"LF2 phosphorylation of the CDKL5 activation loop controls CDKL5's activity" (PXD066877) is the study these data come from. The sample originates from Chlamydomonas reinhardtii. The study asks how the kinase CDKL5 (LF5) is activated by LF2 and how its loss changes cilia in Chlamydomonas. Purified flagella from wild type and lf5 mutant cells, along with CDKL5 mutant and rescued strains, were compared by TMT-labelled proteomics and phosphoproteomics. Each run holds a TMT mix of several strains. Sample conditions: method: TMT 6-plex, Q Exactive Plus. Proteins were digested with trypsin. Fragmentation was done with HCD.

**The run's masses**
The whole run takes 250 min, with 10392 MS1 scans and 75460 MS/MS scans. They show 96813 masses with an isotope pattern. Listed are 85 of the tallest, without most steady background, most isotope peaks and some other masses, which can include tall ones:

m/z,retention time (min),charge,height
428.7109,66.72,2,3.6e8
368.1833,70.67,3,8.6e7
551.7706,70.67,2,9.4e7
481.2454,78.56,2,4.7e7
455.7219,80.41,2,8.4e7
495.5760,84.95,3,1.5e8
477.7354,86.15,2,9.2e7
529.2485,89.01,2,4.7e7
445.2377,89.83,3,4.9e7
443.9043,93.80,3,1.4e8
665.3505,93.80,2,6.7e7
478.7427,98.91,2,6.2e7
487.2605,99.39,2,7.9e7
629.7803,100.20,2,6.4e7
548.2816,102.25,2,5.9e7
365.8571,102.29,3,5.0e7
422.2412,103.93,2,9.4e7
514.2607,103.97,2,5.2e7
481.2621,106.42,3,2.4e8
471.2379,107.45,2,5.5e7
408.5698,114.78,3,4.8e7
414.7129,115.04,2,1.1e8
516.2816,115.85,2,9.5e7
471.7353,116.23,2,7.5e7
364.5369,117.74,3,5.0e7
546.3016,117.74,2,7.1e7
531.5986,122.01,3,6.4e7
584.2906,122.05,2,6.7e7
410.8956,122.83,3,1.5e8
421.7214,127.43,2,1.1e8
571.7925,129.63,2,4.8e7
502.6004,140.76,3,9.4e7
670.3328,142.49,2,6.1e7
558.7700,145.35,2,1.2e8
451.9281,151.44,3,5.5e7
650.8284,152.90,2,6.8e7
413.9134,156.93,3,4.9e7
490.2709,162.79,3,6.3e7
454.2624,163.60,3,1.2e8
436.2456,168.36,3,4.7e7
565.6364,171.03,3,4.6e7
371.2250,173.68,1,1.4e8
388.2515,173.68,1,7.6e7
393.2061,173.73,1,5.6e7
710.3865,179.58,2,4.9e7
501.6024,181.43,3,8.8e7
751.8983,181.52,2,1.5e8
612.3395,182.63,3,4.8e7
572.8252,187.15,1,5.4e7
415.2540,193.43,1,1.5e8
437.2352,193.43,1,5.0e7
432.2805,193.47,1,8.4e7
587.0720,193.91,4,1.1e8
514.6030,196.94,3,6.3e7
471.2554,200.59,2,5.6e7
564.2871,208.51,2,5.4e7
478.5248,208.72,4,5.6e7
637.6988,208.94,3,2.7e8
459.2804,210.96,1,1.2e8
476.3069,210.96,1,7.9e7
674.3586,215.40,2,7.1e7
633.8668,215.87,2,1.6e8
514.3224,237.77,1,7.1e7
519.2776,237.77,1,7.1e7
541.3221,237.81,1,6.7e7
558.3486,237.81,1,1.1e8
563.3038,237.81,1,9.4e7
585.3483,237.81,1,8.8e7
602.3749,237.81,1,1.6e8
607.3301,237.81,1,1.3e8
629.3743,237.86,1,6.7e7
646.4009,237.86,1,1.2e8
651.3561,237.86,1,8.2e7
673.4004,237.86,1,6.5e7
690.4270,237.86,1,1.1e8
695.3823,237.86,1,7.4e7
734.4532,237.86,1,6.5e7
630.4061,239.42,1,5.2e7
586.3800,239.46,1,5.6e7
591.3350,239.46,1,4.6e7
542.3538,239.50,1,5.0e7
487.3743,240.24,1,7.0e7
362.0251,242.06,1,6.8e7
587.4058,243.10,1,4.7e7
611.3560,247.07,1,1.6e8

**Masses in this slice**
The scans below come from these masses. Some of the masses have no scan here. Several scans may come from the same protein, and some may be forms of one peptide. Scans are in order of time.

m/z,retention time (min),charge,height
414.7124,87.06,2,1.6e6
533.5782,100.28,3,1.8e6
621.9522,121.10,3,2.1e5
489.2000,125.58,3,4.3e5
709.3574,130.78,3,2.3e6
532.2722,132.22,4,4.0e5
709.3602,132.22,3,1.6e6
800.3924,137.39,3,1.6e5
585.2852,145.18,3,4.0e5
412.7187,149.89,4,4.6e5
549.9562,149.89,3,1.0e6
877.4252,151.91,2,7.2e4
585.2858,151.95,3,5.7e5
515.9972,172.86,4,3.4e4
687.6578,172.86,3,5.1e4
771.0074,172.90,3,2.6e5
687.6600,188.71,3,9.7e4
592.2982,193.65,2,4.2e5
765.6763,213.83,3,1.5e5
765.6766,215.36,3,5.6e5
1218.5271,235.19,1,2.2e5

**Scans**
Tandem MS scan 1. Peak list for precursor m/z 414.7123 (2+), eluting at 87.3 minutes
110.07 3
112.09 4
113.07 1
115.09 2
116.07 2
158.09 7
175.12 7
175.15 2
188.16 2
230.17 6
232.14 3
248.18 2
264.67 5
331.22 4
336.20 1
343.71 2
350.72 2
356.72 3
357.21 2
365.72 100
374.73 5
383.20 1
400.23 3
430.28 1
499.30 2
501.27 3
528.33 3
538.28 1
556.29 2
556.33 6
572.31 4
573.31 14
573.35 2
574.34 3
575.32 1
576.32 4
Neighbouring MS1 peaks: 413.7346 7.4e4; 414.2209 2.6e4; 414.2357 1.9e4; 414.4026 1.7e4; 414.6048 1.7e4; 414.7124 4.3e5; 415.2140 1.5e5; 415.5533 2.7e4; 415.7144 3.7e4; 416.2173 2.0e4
Ranked matches: none found

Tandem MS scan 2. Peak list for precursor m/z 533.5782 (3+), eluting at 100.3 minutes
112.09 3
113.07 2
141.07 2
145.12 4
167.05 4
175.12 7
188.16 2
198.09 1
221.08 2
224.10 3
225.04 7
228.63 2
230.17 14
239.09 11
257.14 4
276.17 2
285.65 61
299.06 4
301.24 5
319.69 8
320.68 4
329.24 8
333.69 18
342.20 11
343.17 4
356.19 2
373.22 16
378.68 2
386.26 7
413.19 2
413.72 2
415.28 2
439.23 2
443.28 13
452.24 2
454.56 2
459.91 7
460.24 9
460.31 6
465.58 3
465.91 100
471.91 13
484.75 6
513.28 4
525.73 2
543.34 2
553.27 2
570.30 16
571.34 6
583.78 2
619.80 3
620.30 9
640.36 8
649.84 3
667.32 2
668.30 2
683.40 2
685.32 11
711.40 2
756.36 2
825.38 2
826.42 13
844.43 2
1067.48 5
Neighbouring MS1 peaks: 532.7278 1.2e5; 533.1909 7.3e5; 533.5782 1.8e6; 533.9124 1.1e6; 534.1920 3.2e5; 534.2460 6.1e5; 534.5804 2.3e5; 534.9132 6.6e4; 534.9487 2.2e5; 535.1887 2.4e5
Ranked matches: not identified

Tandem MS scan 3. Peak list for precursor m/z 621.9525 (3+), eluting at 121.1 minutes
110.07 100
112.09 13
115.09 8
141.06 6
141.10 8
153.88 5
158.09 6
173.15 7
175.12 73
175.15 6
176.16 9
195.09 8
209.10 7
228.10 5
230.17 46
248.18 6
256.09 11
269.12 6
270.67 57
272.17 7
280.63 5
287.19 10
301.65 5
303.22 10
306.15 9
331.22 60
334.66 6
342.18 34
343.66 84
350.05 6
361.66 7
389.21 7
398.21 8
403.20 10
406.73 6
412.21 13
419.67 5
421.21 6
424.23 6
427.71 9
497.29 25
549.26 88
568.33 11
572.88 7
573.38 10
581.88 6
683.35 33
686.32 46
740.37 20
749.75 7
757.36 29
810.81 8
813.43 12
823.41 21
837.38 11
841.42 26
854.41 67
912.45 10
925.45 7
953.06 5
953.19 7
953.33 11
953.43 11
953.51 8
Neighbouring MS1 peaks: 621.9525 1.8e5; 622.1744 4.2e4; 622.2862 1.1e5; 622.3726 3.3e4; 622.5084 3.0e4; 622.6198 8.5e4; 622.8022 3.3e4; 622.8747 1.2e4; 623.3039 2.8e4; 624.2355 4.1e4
Ranked matches:
1. [TMT6plex]-TPS[Phospho]ADGTAPAHGSTER (0.98)
Source protein: RNA polymerase I-specific transcription initiation factor RRN3 (CHLRE_03g207950v5, A0A2K3DYV6)
Interpreted peaks: 110.07 -> Imm-H, 549.26 -> y5, 343.66 -> y6++, 175.12 -> y1, 854.41 -> y8, 331.22 -> b1, 230.17 -> intact tag, 686.32 -> y6, 683.35 -> b5-H3PO4, 757.36 -> y7, 841.42 -> b7-H3PO4, 497.29 -> b3-H3PO4, 740.37 -> b6-H3PO4, 112.09 -> Imm-R-NH3, 837.38 -> y8-NH3, 568.33 -> b4-H3PO4, 303.22 -> a1, 912.45 -> b8-H3PO4, 427.71 -> y8++, 306.15 -> internal-PAH, 195.09 -> internal-HG, 209.10 -> internal-AH, 925.45 -> y9, 158.09 -> y1-NH3, 334.66 -> y6-H2O++

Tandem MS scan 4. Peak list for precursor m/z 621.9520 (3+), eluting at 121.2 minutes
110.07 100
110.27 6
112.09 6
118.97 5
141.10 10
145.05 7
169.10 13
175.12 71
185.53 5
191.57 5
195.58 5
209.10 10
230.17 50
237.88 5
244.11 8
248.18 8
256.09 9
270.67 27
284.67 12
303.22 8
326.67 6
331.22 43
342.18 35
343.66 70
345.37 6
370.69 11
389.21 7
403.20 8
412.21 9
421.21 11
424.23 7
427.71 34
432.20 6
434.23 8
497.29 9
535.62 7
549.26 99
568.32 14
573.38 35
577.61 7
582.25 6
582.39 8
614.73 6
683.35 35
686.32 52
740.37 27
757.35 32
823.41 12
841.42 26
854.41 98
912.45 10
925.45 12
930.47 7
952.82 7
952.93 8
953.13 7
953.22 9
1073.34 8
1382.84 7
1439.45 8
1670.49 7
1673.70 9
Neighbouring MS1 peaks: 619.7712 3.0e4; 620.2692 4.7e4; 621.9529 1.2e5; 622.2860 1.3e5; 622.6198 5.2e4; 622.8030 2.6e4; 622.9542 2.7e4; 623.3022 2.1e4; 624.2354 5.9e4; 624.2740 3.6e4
Same precursor as scan 3 and at about the same time. Shared peaks include that scan's y1, y5, y6, y6++, y7, y8, y8++ and y9.
Ranked matches:
1. [TMT6plex]-TPS[Phospho]ADGTAPAHGSTER (0.95)
2. [TMT6plex]-T[Phospho]PSADGTAPAHGSTER (0.05)
Source protein: RNA polymerase I-specific transcription initiation factor RRN3 (CHLRE_03g207950v5, A0A2K3DYV6)
Interpreted peaks (first sequence): 110.07 -> Imm-H, 549.26 -> y5, 854.41 -> y8, 175.12 -> y1, 343.66 -> y6++, 686.32 -> y6, 230.17 -> intact tag, 331.22 -> b1, 683.35 -> b5-H3PO4, 427.71 -> y8++, 757.35 -> y7, 740.37 -> b6-H3PO4, 841.42 -> b7-H3PO4, 568.32 -> b4-H3PO4, 169.10 -> internal-AP, 925.45 -> y9, 209.10 -> internal-AH, 141.10 -> internal-AP-CO, 912.45 -> b8-H3PO4, 497.29 -> b3-H3PO4, 303.22 -> a1, 112.09 -> Imm-R-NH3

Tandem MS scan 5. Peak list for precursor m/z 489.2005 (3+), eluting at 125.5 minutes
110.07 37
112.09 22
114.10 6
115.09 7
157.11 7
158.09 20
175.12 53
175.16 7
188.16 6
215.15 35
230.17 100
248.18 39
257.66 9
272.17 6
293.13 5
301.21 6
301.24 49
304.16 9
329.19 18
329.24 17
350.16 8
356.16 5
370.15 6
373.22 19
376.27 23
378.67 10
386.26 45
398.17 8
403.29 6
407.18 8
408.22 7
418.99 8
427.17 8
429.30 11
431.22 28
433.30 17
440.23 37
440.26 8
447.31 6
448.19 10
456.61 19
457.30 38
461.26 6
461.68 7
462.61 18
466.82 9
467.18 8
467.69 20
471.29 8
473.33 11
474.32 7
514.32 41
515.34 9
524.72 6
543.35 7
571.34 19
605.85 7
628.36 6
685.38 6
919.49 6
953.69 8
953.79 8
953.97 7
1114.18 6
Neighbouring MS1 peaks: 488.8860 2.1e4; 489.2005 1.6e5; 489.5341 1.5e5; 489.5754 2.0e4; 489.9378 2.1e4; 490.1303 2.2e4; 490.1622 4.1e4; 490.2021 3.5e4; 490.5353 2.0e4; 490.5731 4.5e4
Ranked matches: unknown

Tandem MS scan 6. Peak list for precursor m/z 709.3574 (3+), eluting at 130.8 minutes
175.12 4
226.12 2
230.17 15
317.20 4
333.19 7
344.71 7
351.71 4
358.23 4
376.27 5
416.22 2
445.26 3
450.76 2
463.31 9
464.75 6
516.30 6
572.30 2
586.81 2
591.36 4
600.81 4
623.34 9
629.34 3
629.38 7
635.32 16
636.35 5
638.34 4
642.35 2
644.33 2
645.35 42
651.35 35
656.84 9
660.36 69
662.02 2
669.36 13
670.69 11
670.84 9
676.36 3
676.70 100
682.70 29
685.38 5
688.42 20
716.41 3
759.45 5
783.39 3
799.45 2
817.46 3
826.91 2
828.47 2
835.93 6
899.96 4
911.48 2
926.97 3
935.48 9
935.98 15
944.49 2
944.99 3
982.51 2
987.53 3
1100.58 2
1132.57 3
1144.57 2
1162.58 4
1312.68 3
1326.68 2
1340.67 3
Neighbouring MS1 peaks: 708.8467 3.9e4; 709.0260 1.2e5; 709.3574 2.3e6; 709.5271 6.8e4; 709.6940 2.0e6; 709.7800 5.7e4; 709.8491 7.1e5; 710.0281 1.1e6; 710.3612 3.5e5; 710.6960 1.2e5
Ranked matches:
1. [TMT6plex]-QTSRPEAGSGS[Phospho]APQSK[TMT6plex] (0.98)
Source protein: Uncharacterized protein (CHLRE_02g092800v5, A8I9F3)
Interpreted peaks: 676.70 -> parent-H3PO4+++, 688.42 -> y4, 635.32 -> b11-H3PO4++, 230.17 -> intact tag, 670.84 -> b12-H3PO4++, 463.31 -> y2, 344.71 -> y4++, 464.75 -> b6++, 835.93 -> y15-H3PO4++, 759.45 -> y5, 685.38 -> b4-NH3, 376.27 -> y1, 591.36 -> y3, 600.81 -> b10++, 351.71 -> b4++, 358.23 -> b1, 1340.67 -> b12-H3PO4, 783.39 -> b14-H3PO4++, 1100.58 -> y10-H3PO4, 911.48 -> b6-NH3, 826.91 -> b15-H3PO4++, 982.51 -> b7-NH3, 1326.68 -> y12-H3PO4, 828.47 -> y6-H3PO4, 572.30 -> b9++

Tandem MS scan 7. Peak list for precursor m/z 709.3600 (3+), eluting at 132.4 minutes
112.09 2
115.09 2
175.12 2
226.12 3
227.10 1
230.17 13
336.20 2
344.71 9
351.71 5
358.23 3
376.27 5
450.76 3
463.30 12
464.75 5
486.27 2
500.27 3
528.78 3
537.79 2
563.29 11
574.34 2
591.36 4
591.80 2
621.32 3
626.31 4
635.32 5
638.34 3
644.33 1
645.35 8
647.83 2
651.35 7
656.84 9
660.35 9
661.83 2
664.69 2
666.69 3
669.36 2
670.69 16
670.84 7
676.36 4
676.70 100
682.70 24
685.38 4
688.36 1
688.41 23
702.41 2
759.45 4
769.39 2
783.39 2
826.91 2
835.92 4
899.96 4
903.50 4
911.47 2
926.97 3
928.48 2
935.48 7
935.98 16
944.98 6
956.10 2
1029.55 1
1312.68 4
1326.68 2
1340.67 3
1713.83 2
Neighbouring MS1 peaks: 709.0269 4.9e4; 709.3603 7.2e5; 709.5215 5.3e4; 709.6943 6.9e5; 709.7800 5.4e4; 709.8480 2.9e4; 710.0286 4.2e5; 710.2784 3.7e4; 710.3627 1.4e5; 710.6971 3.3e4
Same precursor as scan 6, but 2 min later. A modification may sit on another residue here, which would move the fragments between the two sites. The peaks in common include that scan's b4++, b6++, y1, y2, y3, y4, y4++ and y5.
Ranked matches:
1. [TMT6plex]-QTSRPEAGS[Phospho]GSAPQSK[TMT6plex] (0.99)
Source protein: Uncharacterized protein (CHLRE_02g092800v5, A8I9F3)
Interpreted peaks: 676.70 -> parent-H3PO4+++, 688.41 -> y4, 230.17 -> intact tag, 463.30 -> y2, 563.29 -> b9-H3PO4++, 344.71 -> y4++, 670.84 -> b12-H3PO4++, 464.75 -> b6++, 635.32 -> b11-H3PO4++, 376.27 -> y1, 351.71 -> b4++, 903.50 -> y7, 759.45 -> y5, 685.38 -> b4-NH3, 591.36 -> y3, 358.23 -> b1, 1340.67 -> b12-H3PO4, 528.78 -> b8++, 500.27 -> b7++, 226.12 -> internal-PQ, 702.41 -> b4, 911.47 -> b6-NH3, 591.80 -> b10-H3PO4++, 783.39 -> b14-H3PO4++, 574.34 -> y3-NH3, 1326.68 -> y12-H3PO4, 826.91 -> b15-H3PO4++, 336.20 -> y4-NH3++, 112.09 -> Imm-R-NH3, 1029.55 -> y9-H3PO4, 227.10 -> internal-PE

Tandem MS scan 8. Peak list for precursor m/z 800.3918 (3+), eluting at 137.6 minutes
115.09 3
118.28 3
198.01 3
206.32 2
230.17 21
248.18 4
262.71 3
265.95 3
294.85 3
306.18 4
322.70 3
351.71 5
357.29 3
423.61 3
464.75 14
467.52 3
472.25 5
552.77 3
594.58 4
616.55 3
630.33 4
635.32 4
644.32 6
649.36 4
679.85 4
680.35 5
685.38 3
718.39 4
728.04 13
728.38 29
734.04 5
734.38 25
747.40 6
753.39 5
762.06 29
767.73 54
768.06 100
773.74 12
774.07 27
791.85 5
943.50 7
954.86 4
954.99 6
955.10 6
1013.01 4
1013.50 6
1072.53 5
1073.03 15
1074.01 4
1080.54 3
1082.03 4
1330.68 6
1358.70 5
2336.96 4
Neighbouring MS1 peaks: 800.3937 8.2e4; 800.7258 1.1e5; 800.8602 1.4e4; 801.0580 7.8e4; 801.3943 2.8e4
Compared with scan 7, this peptide measures about 273.10 Da heavier. Shared peaks include scan 7's b4++ and b6++. Moved by the same mass: scan 7's y1 to 649.36 (y4 here).
Ranked matches:
1. [TMT6plex]-QTSRPEAGSGSAPQS[Phospho]K[TMT6plex]GDT (0.80)
2. [TMT6plex]-QTSRPEAGSGSAPQSK[TMT6plex]GDT[Phospho] (0.10)
Source protein: Uncharacterized protein (CHLRE_02g092800v5, A8I9F3)
Interpreted peaks (first sequence): 768.06 -> parent-H3PO4+++ isotope, 767.73 -> parent-H3PO4+++, 728.38 -> b13++, 230.17 -> intact tag, 464.75 -> b6++, 943.50 -> y7-H3PO4, 1330.68 -> a12, 644.32 -> b11++, 472.25 -> y7-H3PO4++, 351.71 -> b4++, 1358.70 -> b12, 680.35 -> b12++ isotope, 791.85 -> y14-H2O++, 679.85 -> b12++, 635.32 -> b11-H2O++, 718.39 -> y5-H3PO4, 649.36 -> y4, 685.38 -> b4-NH3

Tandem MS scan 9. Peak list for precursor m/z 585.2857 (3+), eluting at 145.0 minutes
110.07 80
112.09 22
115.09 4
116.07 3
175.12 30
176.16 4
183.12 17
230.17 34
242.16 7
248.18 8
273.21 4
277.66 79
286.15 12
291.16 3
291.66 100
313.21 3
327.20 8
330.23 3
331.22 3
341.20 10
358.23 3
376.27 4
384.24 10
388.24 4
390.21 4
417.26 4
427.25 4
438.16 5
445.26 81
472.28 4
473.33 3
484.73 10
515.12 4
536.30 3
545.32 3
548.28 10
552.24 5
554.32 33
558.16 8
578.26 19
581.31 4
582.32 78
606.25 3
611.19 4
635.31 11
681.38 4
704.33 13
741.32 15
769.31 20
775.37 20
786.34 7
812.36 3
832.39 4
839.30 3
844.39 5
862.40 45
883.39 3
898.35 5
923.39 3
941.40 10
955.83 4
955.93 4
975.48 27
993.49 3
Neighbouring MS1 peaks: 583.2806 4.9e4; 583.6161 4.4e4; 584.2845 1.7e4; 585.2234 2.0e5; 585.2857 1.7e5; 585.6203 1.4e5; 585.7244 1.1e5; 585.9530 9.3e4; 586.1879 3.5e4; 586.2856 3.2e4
Ranked matches:
1. [TMT6plex]-TGGHVLSAS[Phospho]SGTGASR (0.95)
Source protein: Protein kinase domain-containing protein (CHLRE_12g511850v5, A0A2K3D2I5)
Interpreted peaks: 291.66 -> b4++, 445.26 -> b3, 110.07 -> Imm-H, 582.32 -> b4, 862.40 -> y10-H3PO4, 230.17 -> intact tag, 554.32 -> a4, 175.12 -> y1, 975.48 -> y11-H3PO4, 112.09 -> Imm-R-NH3, 775.37 -> y9-H3PO4, 578.26 -> y12-NH3++, 704.33 -> y8-H3PO4, 635.31 -> y7, 341.20 -> b5++, 548.28 -> y6, 390.21 -> y4, 388.24 -> b2, 417.26 -> a3, 681.38 -> b5, 331.22 -> b1

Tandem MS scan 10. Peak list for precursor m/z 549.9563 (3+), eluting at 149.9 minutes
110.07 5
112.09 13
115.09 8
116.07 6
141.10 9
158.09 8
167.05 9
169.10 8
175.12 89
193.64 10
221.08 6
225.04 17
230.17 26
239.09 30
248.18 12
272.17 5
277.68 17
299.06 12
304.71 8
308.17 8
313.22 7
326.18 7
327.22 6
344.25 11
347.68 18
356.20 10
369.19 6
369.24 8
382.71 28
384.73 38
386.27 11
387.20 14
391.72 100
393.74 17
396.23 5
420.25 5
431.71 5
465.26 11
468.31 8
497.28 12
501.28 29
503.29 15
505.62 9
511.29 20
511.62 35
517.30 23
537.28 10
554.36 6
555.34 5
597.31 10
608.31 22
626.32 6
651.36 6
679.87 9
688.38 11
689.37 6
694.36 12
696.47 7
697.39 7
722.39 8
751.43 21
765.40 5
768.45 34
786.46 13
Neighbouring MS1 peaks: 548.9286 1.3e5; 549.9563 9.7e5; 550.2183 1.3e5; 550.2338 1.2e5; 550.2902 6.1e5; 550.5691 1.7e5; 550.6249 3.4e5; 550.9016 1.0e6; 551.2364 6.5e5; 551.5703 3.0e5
Ranked matches:
1. [TMT6plex]-RVS[Phospho]VDAPARPDR (0.99)
Source protein: Uncharacterized protein (CHLRE_05g246950v5, A0A2K3DS55)
Interpreted peaks: 391.72 -> y7++, 175.12 -> y1, 384.73 -> b5-H3PO4++, 768.45 -> b5-H3PO4, 382.71 -> y7-H2O++, 230.17 -> intact tag, 517.30 -> parent-H3PO4+++, 347.68 -> y6-NH3++, 277.68 -> b3-H3PO4++, 387.20 -> y3, 112.09 -> Imm-R-NH3, 694.36 -> y6-NH3, 386.27 -> b1, 688.38 -> b11-H3PO4++, 356.20 -> y6++, 193.64 -> b1++, 597.31 -> y5-NH3, 537.28 -> internal-PARPD, 141.10 -> internal-AP-CO, 158.09 -> y1-NH3, 169.10 -> internal-AP, 468.31 -> b2-NH3, 327.22 -> b4-H3PO4++, 554.36 -> b3-H3PO4, 369.19 -> y3-H2O, 396.23 -> internal-APAR, 420.25 -> b6-H3PO4++, 765.40 -> y7-NH3

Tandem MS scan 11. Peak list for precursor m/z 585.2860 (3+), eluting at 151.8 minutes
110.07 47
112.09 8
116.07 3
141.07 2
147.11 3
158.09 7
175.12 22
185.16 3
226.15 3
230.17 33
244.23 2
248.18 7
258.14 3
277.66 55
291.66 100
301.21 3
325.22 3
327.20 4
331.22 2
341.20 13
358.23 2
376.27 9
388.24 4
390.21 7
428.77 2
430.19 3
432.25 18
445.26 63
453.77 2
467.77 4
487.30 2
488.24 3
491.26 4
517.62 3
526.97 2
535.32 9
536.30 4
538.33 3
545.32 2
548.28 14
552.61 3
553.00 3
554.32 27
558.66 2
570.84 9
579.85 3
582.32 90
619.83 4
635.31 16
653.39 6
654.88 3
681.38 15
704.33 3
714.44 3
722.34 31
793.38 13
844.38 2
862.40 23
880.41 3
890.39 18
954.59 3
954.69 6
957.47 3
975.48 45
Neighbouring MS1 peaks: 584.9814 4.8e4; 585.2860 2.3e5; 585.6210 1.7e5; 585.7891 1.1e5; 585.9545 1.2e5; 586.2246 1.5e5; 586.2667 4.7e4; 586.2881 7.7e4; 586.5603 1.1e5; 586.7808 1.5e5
The same precursor as scan 9, but 7 min later. A modification may sit on another residue here, which would move the fragments between the two sites. Recurring here: that scan's b4, b4++, b5, b5++, y1, y4, y6 and y7.
Ranked matches:
1. [TMT6plex]-TGGHVLS[Phospho]ASSGTGASR (0.99)
Source protein: Protein kinase domain-containing protein (CHLRE_12g511850v5, A0A2K3D2I5)
Interpreted peaks: 291.66 -> b4++, 582.32 -> b4, 445.26 -> b3, 110.07 -> Imm-H, 975.48 -> y11-H3PO4, 230.17 -> intact tag, 722.34 -> y8, 554.32 -> a4, 862.40 -> y10-H3PO4, 175.12 -> y1, 432.25 -> b7-H3PO4++, 635.31 -> y7, 681.38 -> b5, 548.28 -> y6, 341.20 -> b5++, 793.38 -> y9, 112.09 -> Imm-R-NH3, 390.21 -> y4, 158.09 -> y1-NH3, 653.39 -> a5, 388.24 -> b2, 467.77 -> b8-H3PO4++, 491.26 -> y5, 488.24 -> y11-H3PO4++, 704.33 -> y8-H2O, 331.22 -> b1

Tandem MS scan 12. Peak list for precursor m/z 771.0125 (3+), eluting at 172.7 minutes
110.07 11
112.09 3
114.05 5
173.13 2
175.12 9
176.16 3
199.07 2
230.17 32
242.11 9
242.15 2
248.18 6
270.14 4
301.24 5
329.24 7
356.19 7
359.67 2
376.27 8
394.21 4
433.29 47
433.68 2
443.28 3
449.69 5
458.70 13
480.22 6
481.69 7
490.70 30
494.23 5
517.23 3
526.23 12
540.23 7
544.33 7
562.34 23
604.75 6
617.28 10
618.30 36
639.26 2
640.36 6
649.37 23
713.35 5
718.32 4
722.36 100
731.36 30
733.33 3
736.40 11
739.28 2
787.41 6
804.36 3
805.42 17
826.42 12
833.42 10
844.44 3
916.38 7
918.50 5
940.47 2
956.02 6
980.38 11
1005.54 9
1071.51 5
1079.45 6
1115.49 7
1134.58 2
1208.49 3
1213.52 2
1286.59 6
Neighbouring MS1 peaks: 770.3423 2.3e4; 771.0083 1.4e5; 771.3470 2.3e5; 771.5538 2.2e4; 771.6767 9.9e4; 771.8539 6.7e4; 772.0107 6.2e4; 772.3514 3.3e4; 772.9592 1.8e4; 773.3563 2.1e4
Ranked matches:
1. [Acetyl]-AQTHHTM[Oxidation]DVESLS[Phospho]SSEGK[TMT6plex] (0.65)
2. [Acetyl]-AQTHHTM[Oxidation]DVES[Phospho]LSSSEGK[TMT6plex] (0.30)
Source protein: a variant or close relative of GPR1/FUN34/yaaH family protein (CHLRE_17g702950v5, A0A2K3CP19)
Interpreted peaks (first sequence): 433.29 -> y2, 230.17 -> intact tag, 490.70 -> b8++, 562.34 -> y3, 649.37 -> y4, 805.42 -> y6-H3PO4, 736.40 -> y5, 110.07 -> Imm-H, 980.38 -> b8, 617.28 -> b5, 1005.54 -> y8-H3PO4, 242.11 -> b2, 376.27 -> y1, 481.69 -> b8-H2O++, 540.23 -> b9++, 916.38 -> b8-CH4SO, 544.33 -> y3-H2O, 480.22 -> b4, 1079.45 -> b9, 604.75 -> b10++, 918.50 -> y7-H3PO4, 114.05 -> b1, 718.32 -> b6, 733.33 -> y17+++, 1208.49 -> b10, 1134.58 -> y9-H3PO4, 639.26 -> b11-H2O++, 359.67 -> b6++

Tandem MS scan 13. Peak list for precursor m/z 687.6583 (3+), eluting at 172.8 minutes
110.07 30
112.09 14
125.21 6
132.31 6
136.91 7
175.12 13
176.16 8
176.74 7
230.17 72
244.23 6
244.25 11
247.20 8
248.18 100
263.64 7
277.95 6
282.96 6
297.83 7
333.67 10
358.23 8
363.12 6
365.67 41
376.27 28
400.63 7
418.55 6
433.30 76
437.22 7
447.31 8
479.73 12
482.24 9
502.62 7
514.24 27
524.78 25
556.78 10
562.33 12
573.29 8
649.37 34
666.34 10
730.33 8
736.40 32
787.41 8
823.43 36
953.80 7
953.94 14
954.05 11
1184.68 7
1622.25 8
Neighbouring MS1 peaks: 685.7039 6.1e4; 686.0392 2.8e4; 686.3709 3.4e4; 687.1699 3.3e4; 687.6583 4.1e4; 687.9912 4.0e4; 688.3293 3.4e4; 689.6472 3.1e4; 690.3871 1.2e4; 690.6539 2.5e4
Ranked matches:
1. [TMT6plex]-HTM[Oxidation]DVES[Phospho]LSSSEGK[TMT6plex] (0.98)
Source protein: GPR1/FUN34/yaaH family protein (CHLRE_17g702950v5, A0A2K3CP19)
Interpreted peaks: 433.30 -> y2, 230.17 -> intact tag, 365.67 -> b4++, 823.43 -> y6, 649.37 -> y4, 736.40 -> y5, 110.07 -> Imm-H, 376.27 -> y1, 514.24 -> b7-H3PO4++, 479.73 -> b6++, 562.33 -> y3, 666.34 -> b4-CH4SO, 730.33 -> b4

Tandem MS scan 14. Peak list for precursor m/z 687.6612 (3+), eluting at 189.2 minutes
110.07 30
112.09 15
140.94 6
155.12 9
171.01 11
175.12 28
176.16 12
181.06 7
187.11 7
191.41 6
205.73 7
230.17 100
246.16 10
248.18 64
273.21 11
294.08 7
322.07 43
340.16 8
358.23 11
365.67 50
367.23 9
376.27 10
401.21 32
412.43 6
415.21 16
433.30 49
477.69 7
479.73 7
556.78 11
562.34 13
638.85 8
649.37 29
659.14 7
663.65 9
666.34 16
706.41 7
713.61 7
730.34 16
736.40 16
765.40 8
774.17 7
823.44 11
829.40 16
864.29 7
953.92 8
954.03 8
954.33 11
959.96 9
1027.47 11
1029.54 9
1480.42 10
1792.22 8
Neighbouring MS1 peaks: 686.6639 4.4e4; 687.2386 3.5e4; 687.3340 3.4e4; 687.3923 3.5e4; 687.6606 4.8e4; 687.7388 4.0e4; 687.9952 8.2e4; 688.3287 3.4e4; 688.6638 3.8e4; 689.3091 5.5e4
Same precursor as scan 13, but 16 min later. Recurring here: that scan's b4++, b6++, y1, y2, y3, y4, y5 and y6.
Ranked matches:
1. [TMT6plex]-HTM[Oxidation]DVES[Phospho]LSSSEGK[TMT6plex] (0.95)
Source protein: GPR1/FUN34/yaaH family protein (CHLRE_17g702950v5, A0A2K3CP19)
Interpreted peaks: 230.17 -> intact tag, 365.67 -> b4++, 433.30 -> y2, 110.07 -> Imm-H, 649.37 -> y4, 730.34 -> b4, 736.40 -> y5, 666.34 -> b4-CH4SO, 829.40 -> b5, 415.21 -> b5++, 562.34 -> y3, 823.44 -> y6, 1027.47 -> b7-H3PO4, 376.27 -> y1, 367.23 -> b1, 765.40 -> b5-CH4SO, 479.73 -> b6++

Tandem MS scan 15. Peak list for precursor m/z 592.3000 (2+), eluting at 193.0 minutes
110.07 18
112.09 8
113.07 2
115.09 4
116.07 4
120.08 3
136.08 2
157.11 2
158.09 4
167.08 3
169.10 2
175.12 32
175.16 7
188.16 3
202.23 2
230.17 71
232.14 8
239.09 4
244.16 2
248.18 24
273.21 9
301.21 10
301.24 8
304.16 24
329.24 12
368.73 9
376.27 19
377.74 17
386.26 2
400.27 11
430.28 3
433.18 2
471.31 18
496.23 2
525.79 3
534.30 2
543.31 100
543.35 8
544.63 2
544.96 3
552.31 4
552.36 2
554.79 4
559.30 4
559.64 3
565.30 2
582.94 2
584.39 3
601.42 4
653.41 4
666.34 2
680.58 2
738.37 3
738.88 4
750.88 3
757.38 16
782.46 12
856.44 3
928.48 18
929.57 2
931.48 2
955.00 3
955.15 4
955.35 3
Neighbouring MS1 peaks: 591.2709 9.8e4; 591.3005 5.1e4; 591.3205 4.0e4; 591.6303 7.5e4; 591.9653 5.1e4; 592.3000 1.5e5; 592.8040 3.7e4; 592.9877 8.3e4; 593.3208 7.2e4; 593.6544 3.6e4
Ranked matches:
1. [TMT6plex]-VAALS[Phospho]EER (0.95)
Source protein: Intraflagellar transport particle protein IFT20 (IFT20, Q8LLV9)
Interpreted peaks: 543.31 -> parent-H3PO4++, 230.17 -> intact tag, 175.12 -> y1, 304.16 -> y2, 471.31 -> b3, 757.38 -> y7-H3PO4, 782.46 -> b6-H3PO4, 329.24 -> b1, 400.27 -> b2, 301.24 -> a1, 112.09 -> Imm-R-NH3, 653.41 -> b5-H3PO4, 158.09 -> y1-NH3, 584.39 -> b4, 157.11 -> y1-H2O

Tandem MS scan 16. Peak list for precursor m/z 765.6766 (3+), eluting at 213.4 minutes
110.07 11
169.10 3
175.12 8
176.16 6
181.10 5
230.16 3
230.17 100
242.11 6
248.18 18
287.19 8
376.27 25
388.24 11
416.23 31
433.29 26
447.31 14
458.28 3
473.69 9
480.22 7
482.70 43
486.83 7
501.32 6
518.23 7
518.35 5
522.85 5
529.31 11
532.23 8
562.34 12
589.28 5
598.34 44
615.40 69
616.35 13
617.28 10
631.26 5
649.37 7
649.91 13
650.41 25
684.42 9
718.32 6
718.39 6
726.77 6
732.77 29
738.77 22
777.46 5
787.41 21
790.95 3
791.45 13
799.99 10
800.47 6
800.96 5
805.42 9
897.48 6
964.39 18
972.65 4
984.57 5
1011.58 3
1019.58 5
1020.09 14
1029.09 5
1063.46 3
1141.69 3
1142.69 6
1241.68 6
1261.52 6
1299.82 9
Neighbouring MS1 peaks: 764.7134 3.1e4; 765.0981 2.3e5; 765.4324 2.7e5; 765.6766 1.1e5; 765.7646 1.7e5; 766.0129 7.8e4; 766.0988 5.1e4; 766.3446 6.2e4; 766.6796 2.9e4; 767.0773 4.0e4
Compared with scan 14, this peptide measures about 234.05 Da heavier. Recurring here: scan 14's y1, y2, y3 and y4. Moved by the same mass, divided by the ion's charge: scan 14's b4 to 964.39 (b8 here), b4++ to 482.70 (b8++ here), b5 to 1063.46 (b9 here), b5++ to 532.23 (b9++ here).
Ranked matches:
1. [Acetyl]-AQTHHTMDVES[Phospho]LSSSEGK[TMT6plex] (0.60)
2. [Acetyl]-AQTHHTMDVESLSS[Phospho]SEGK[TMT6plex] (0.25)
3. [Acetyl]-AQTHHTMDVESLS[Phospho]SSEGK[TMT6plex] (0.10)
Source protein: a variant or close relative of GPR1/FUN34/yaaH family protein (CHLRE_17g702950v5, A0A2K3CP19)
Interpreted peaks (first sequence): 230.17 -> intact tag, 482.70 -> b8++, 433.29 -> y2, 376.27 -> y1, 964.39 -> b8, 562.34 -> y3, 110.07 -> Imm-H, 617.28 -> b5, 805.42 -> y6-H2O, 473.69 -> b8-H2O++, 532.23 -> b9++, 649.37 -> y4, 480.22 -> b4, 1261.52 -> b11-H3PO4, 718.32 -> b6, 242.11 -> b2, 718.39 -> y5-H2O, 589.28 -> a5, 631.26 -> b11-H3PO4++, 1063.46 -> b9

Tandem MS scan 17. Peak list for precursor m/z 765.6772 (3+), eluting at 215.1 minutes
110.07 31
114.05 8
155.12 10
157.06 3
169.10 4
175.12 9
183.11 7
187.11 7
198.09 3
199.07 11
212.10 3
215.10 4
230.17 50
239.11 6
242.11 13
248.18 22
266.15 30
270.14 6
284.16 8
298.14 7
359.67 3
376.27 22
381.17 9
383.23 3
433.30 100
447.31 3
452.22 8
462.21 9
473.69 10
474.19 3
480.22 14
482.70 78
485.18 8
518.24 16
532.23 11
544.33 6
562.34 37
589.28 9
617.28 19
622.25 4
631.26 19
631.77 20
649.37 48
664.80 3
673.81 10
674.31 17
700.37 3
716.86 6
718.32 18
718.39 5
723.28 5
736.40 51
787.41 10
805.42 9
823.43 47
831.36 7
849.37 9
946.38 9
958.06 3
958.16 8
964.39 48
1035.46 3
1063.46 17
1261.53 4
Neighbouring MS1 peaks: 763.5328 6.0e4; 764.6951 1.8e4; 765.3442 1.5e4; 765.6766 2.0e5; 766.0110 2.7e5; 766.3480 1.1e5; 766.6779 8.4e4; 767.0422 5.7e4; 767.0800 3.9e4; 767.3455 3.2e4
Relative to scan 14, this peptide measures about 234.05 Da heavier. Shared peaks include that scan's y1, y2, y3, y4, y5 and y6. Moved by the same mass, divided by the ion's charge: scan 14's b4 to 964.39 (b8 here), b4++ to 482.70 (b8++ here), b5 to 1063.46 (b9 here), b5++ to 532.23 (b9++ here).
Ranked matches:
1. [Acetyl]-AQTHHTMDVES[Phospho]LSSSEGK[TMT6plex] (0.99)
Source protein: a variant or close relative of GPR1/FUN34/yaaH family protein (CHLRE_17g702950v5, A0A2K3CP19)
Interpreted peaks: 433.30 -> y2, 482.70 -> b8++, 736.40 -> y5, 230.17 -> intact tag, 649.37 -> y4, 964.39 -> b8, 823.43 -> y6, 562.34 -> y3, 110.07 -> Imm-H, 376.27 -> y1, 631.77 -> b11-H3PO4++ isotope, 631.26 -> b11-H3PO4++, 617.28 -> b5, 718.32 -> b6, 1063.46 -> b9, 480.22 -> b4, 242.11 -> b2, 532.23 -> b9++, 473.69 -> b8-H2O++, 462.21 -> b4-H2O, 946.38 -> b8-H2O, 589.28 -> a5, 849.37 -> b7, 805.42 -> y6-H2O, 114.05 -> b1, 485.18 -> internal-HTMD, 452.22 -> a4, 187.11 -> internal-DV-CO, 831.36 -> b7-H2O, 239.11 -> internal-TH, 544.33 -> y3-H2O, 718.39 -> y5-H2O, 215.10 -> internal-DV, 1261.53 -> b11-H3PO4, 474.19 -> b8-NH3++, 359.67 -> b6++, 1035.46 -> a9

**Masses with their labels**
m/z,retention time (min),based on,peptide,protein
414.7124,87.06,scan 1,unknown,-
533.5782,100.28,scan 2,unknown,-
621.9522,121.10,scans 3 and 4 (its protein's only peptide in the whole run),[TMT6plex]-TPS[Phospho]ADGTAPAHGSTER,RNA polymerase I-specific transcription initiation factor RRN3 (A0A2K3DYV6) (rests on one peptide)
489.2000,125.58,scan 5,unknown,-
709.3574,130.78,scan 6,[TMT6plex]-QTSRPEAGSGS[Phospho]APQSK[TMT6plex],Uncharacterized protein (A8I9F3)
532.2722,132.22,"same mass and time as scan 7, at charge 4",[TMT6plex]-QTSRPEAGS[Phospho]GSAPQSK[TMT6plex],Uncharacterized protein (A8I9F3)
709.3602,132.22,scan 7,[TMT6plex]-QTSRPEAGS[Phospho]GSAPQSK[TMT6plex],Uncharacterized protein (A8I9F3)
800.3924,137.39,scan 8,[TMT6plex]-QTSRPEAGSGSAPQS[Phospho]K[TMT6plex]GDT (site uncertain),Uncharacterized protein (A8I9F3)
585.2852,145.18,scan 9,[TMT6plex]-TGGHVLSAS[Phospho]SGTGASR,Protein kinase domain-containing protein (A0A2K3D2I5)
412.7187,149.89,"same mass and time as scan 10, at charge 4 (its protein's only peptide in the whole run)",[TMT6plex]-RVS[Phospho]VDAPARPDR,Uncharacterized protein (A0A2K3DS55) (rests on one peptide)
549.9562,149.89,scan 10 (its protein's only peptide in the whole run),[TMT6plex]-RVS[Phospho]VDAPARPDR,Uncharacterized protein (A0A2K3DS55) (rests on one peptide)
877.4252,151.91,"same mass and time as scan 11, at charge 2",[TMT6plex]-TGGHVLS[Phospho]ASSGTGASR,Protein kinase domain-containing protein (A0A2K3D2I5)
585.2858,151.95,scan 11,[TMT6plex]-TGGHVLS[Phospho]ASSGTGASR,Protein kinase domain-containing protein (A0A2K3D2I5)
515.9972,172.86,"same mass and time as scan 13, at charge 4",[TMT6plex]-HTM[Oxidation]DVES[Phospho]LSSSEGK[TMT6plex],GPR1/FUN34/yaaH family protein (A0A2K3CP19)
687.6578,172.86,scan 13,[TMT6plex]-HTM[Oxidation]DVES[Phospho]LSSSEGK[TMT6plex],GPR1/FUN34/yaaH family protein (A0A2K3CP19)
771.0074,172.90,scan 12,[Acetyl]-AQTHHTM[Oxidation]DVESLS[Phospho]SSEGK[TMT6plex] (site uncertain),a variant or close relative of GPR1/FUN34/yaaH family protein (A0A2K3CP19)
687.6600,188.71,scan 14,[TMT6plex]-HTM[Oxidation]DVES[Phospho]LSSSEGK[TMT6plex],GPR1/FUN34/yaaH family protein (A0A2K3CP19)
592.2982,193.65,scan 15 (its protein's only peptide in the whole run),[TMT6plex]-VAALS[Phospho]EER,IFT20 (rests on one peptide)
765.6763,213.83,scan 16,[Acetyl]-AQTHHTMDVES[Phospho]LSSSEGK[TMT6plex] (site uncertain),a variant or close relative of GPR1/FUN34/yaaH family protein (A0A2K3CP19)
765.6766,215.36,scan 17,[Acetyl]-AQTHHTMDVES[Phospho]LSSSEGK[TMT6plex],a variant or close relative of GPR1/FUN34/yaaH family protein (A0A2K3CP19)
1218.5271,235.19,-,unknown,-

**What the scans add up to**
- Scans 6, 7 and 8: 2 peptides of Uncharacterized protein (CHLRE_02g092800v5, A8I9F3). These scans cover residues 167-185 of its 185 residues.
- Scans 12, 13, 14, 16 and 17: 2 peptides of GPR1/FUN34/yaaH family protein (CHLRE_17g702950v5, A0A2K3CP19) or of its close relatives.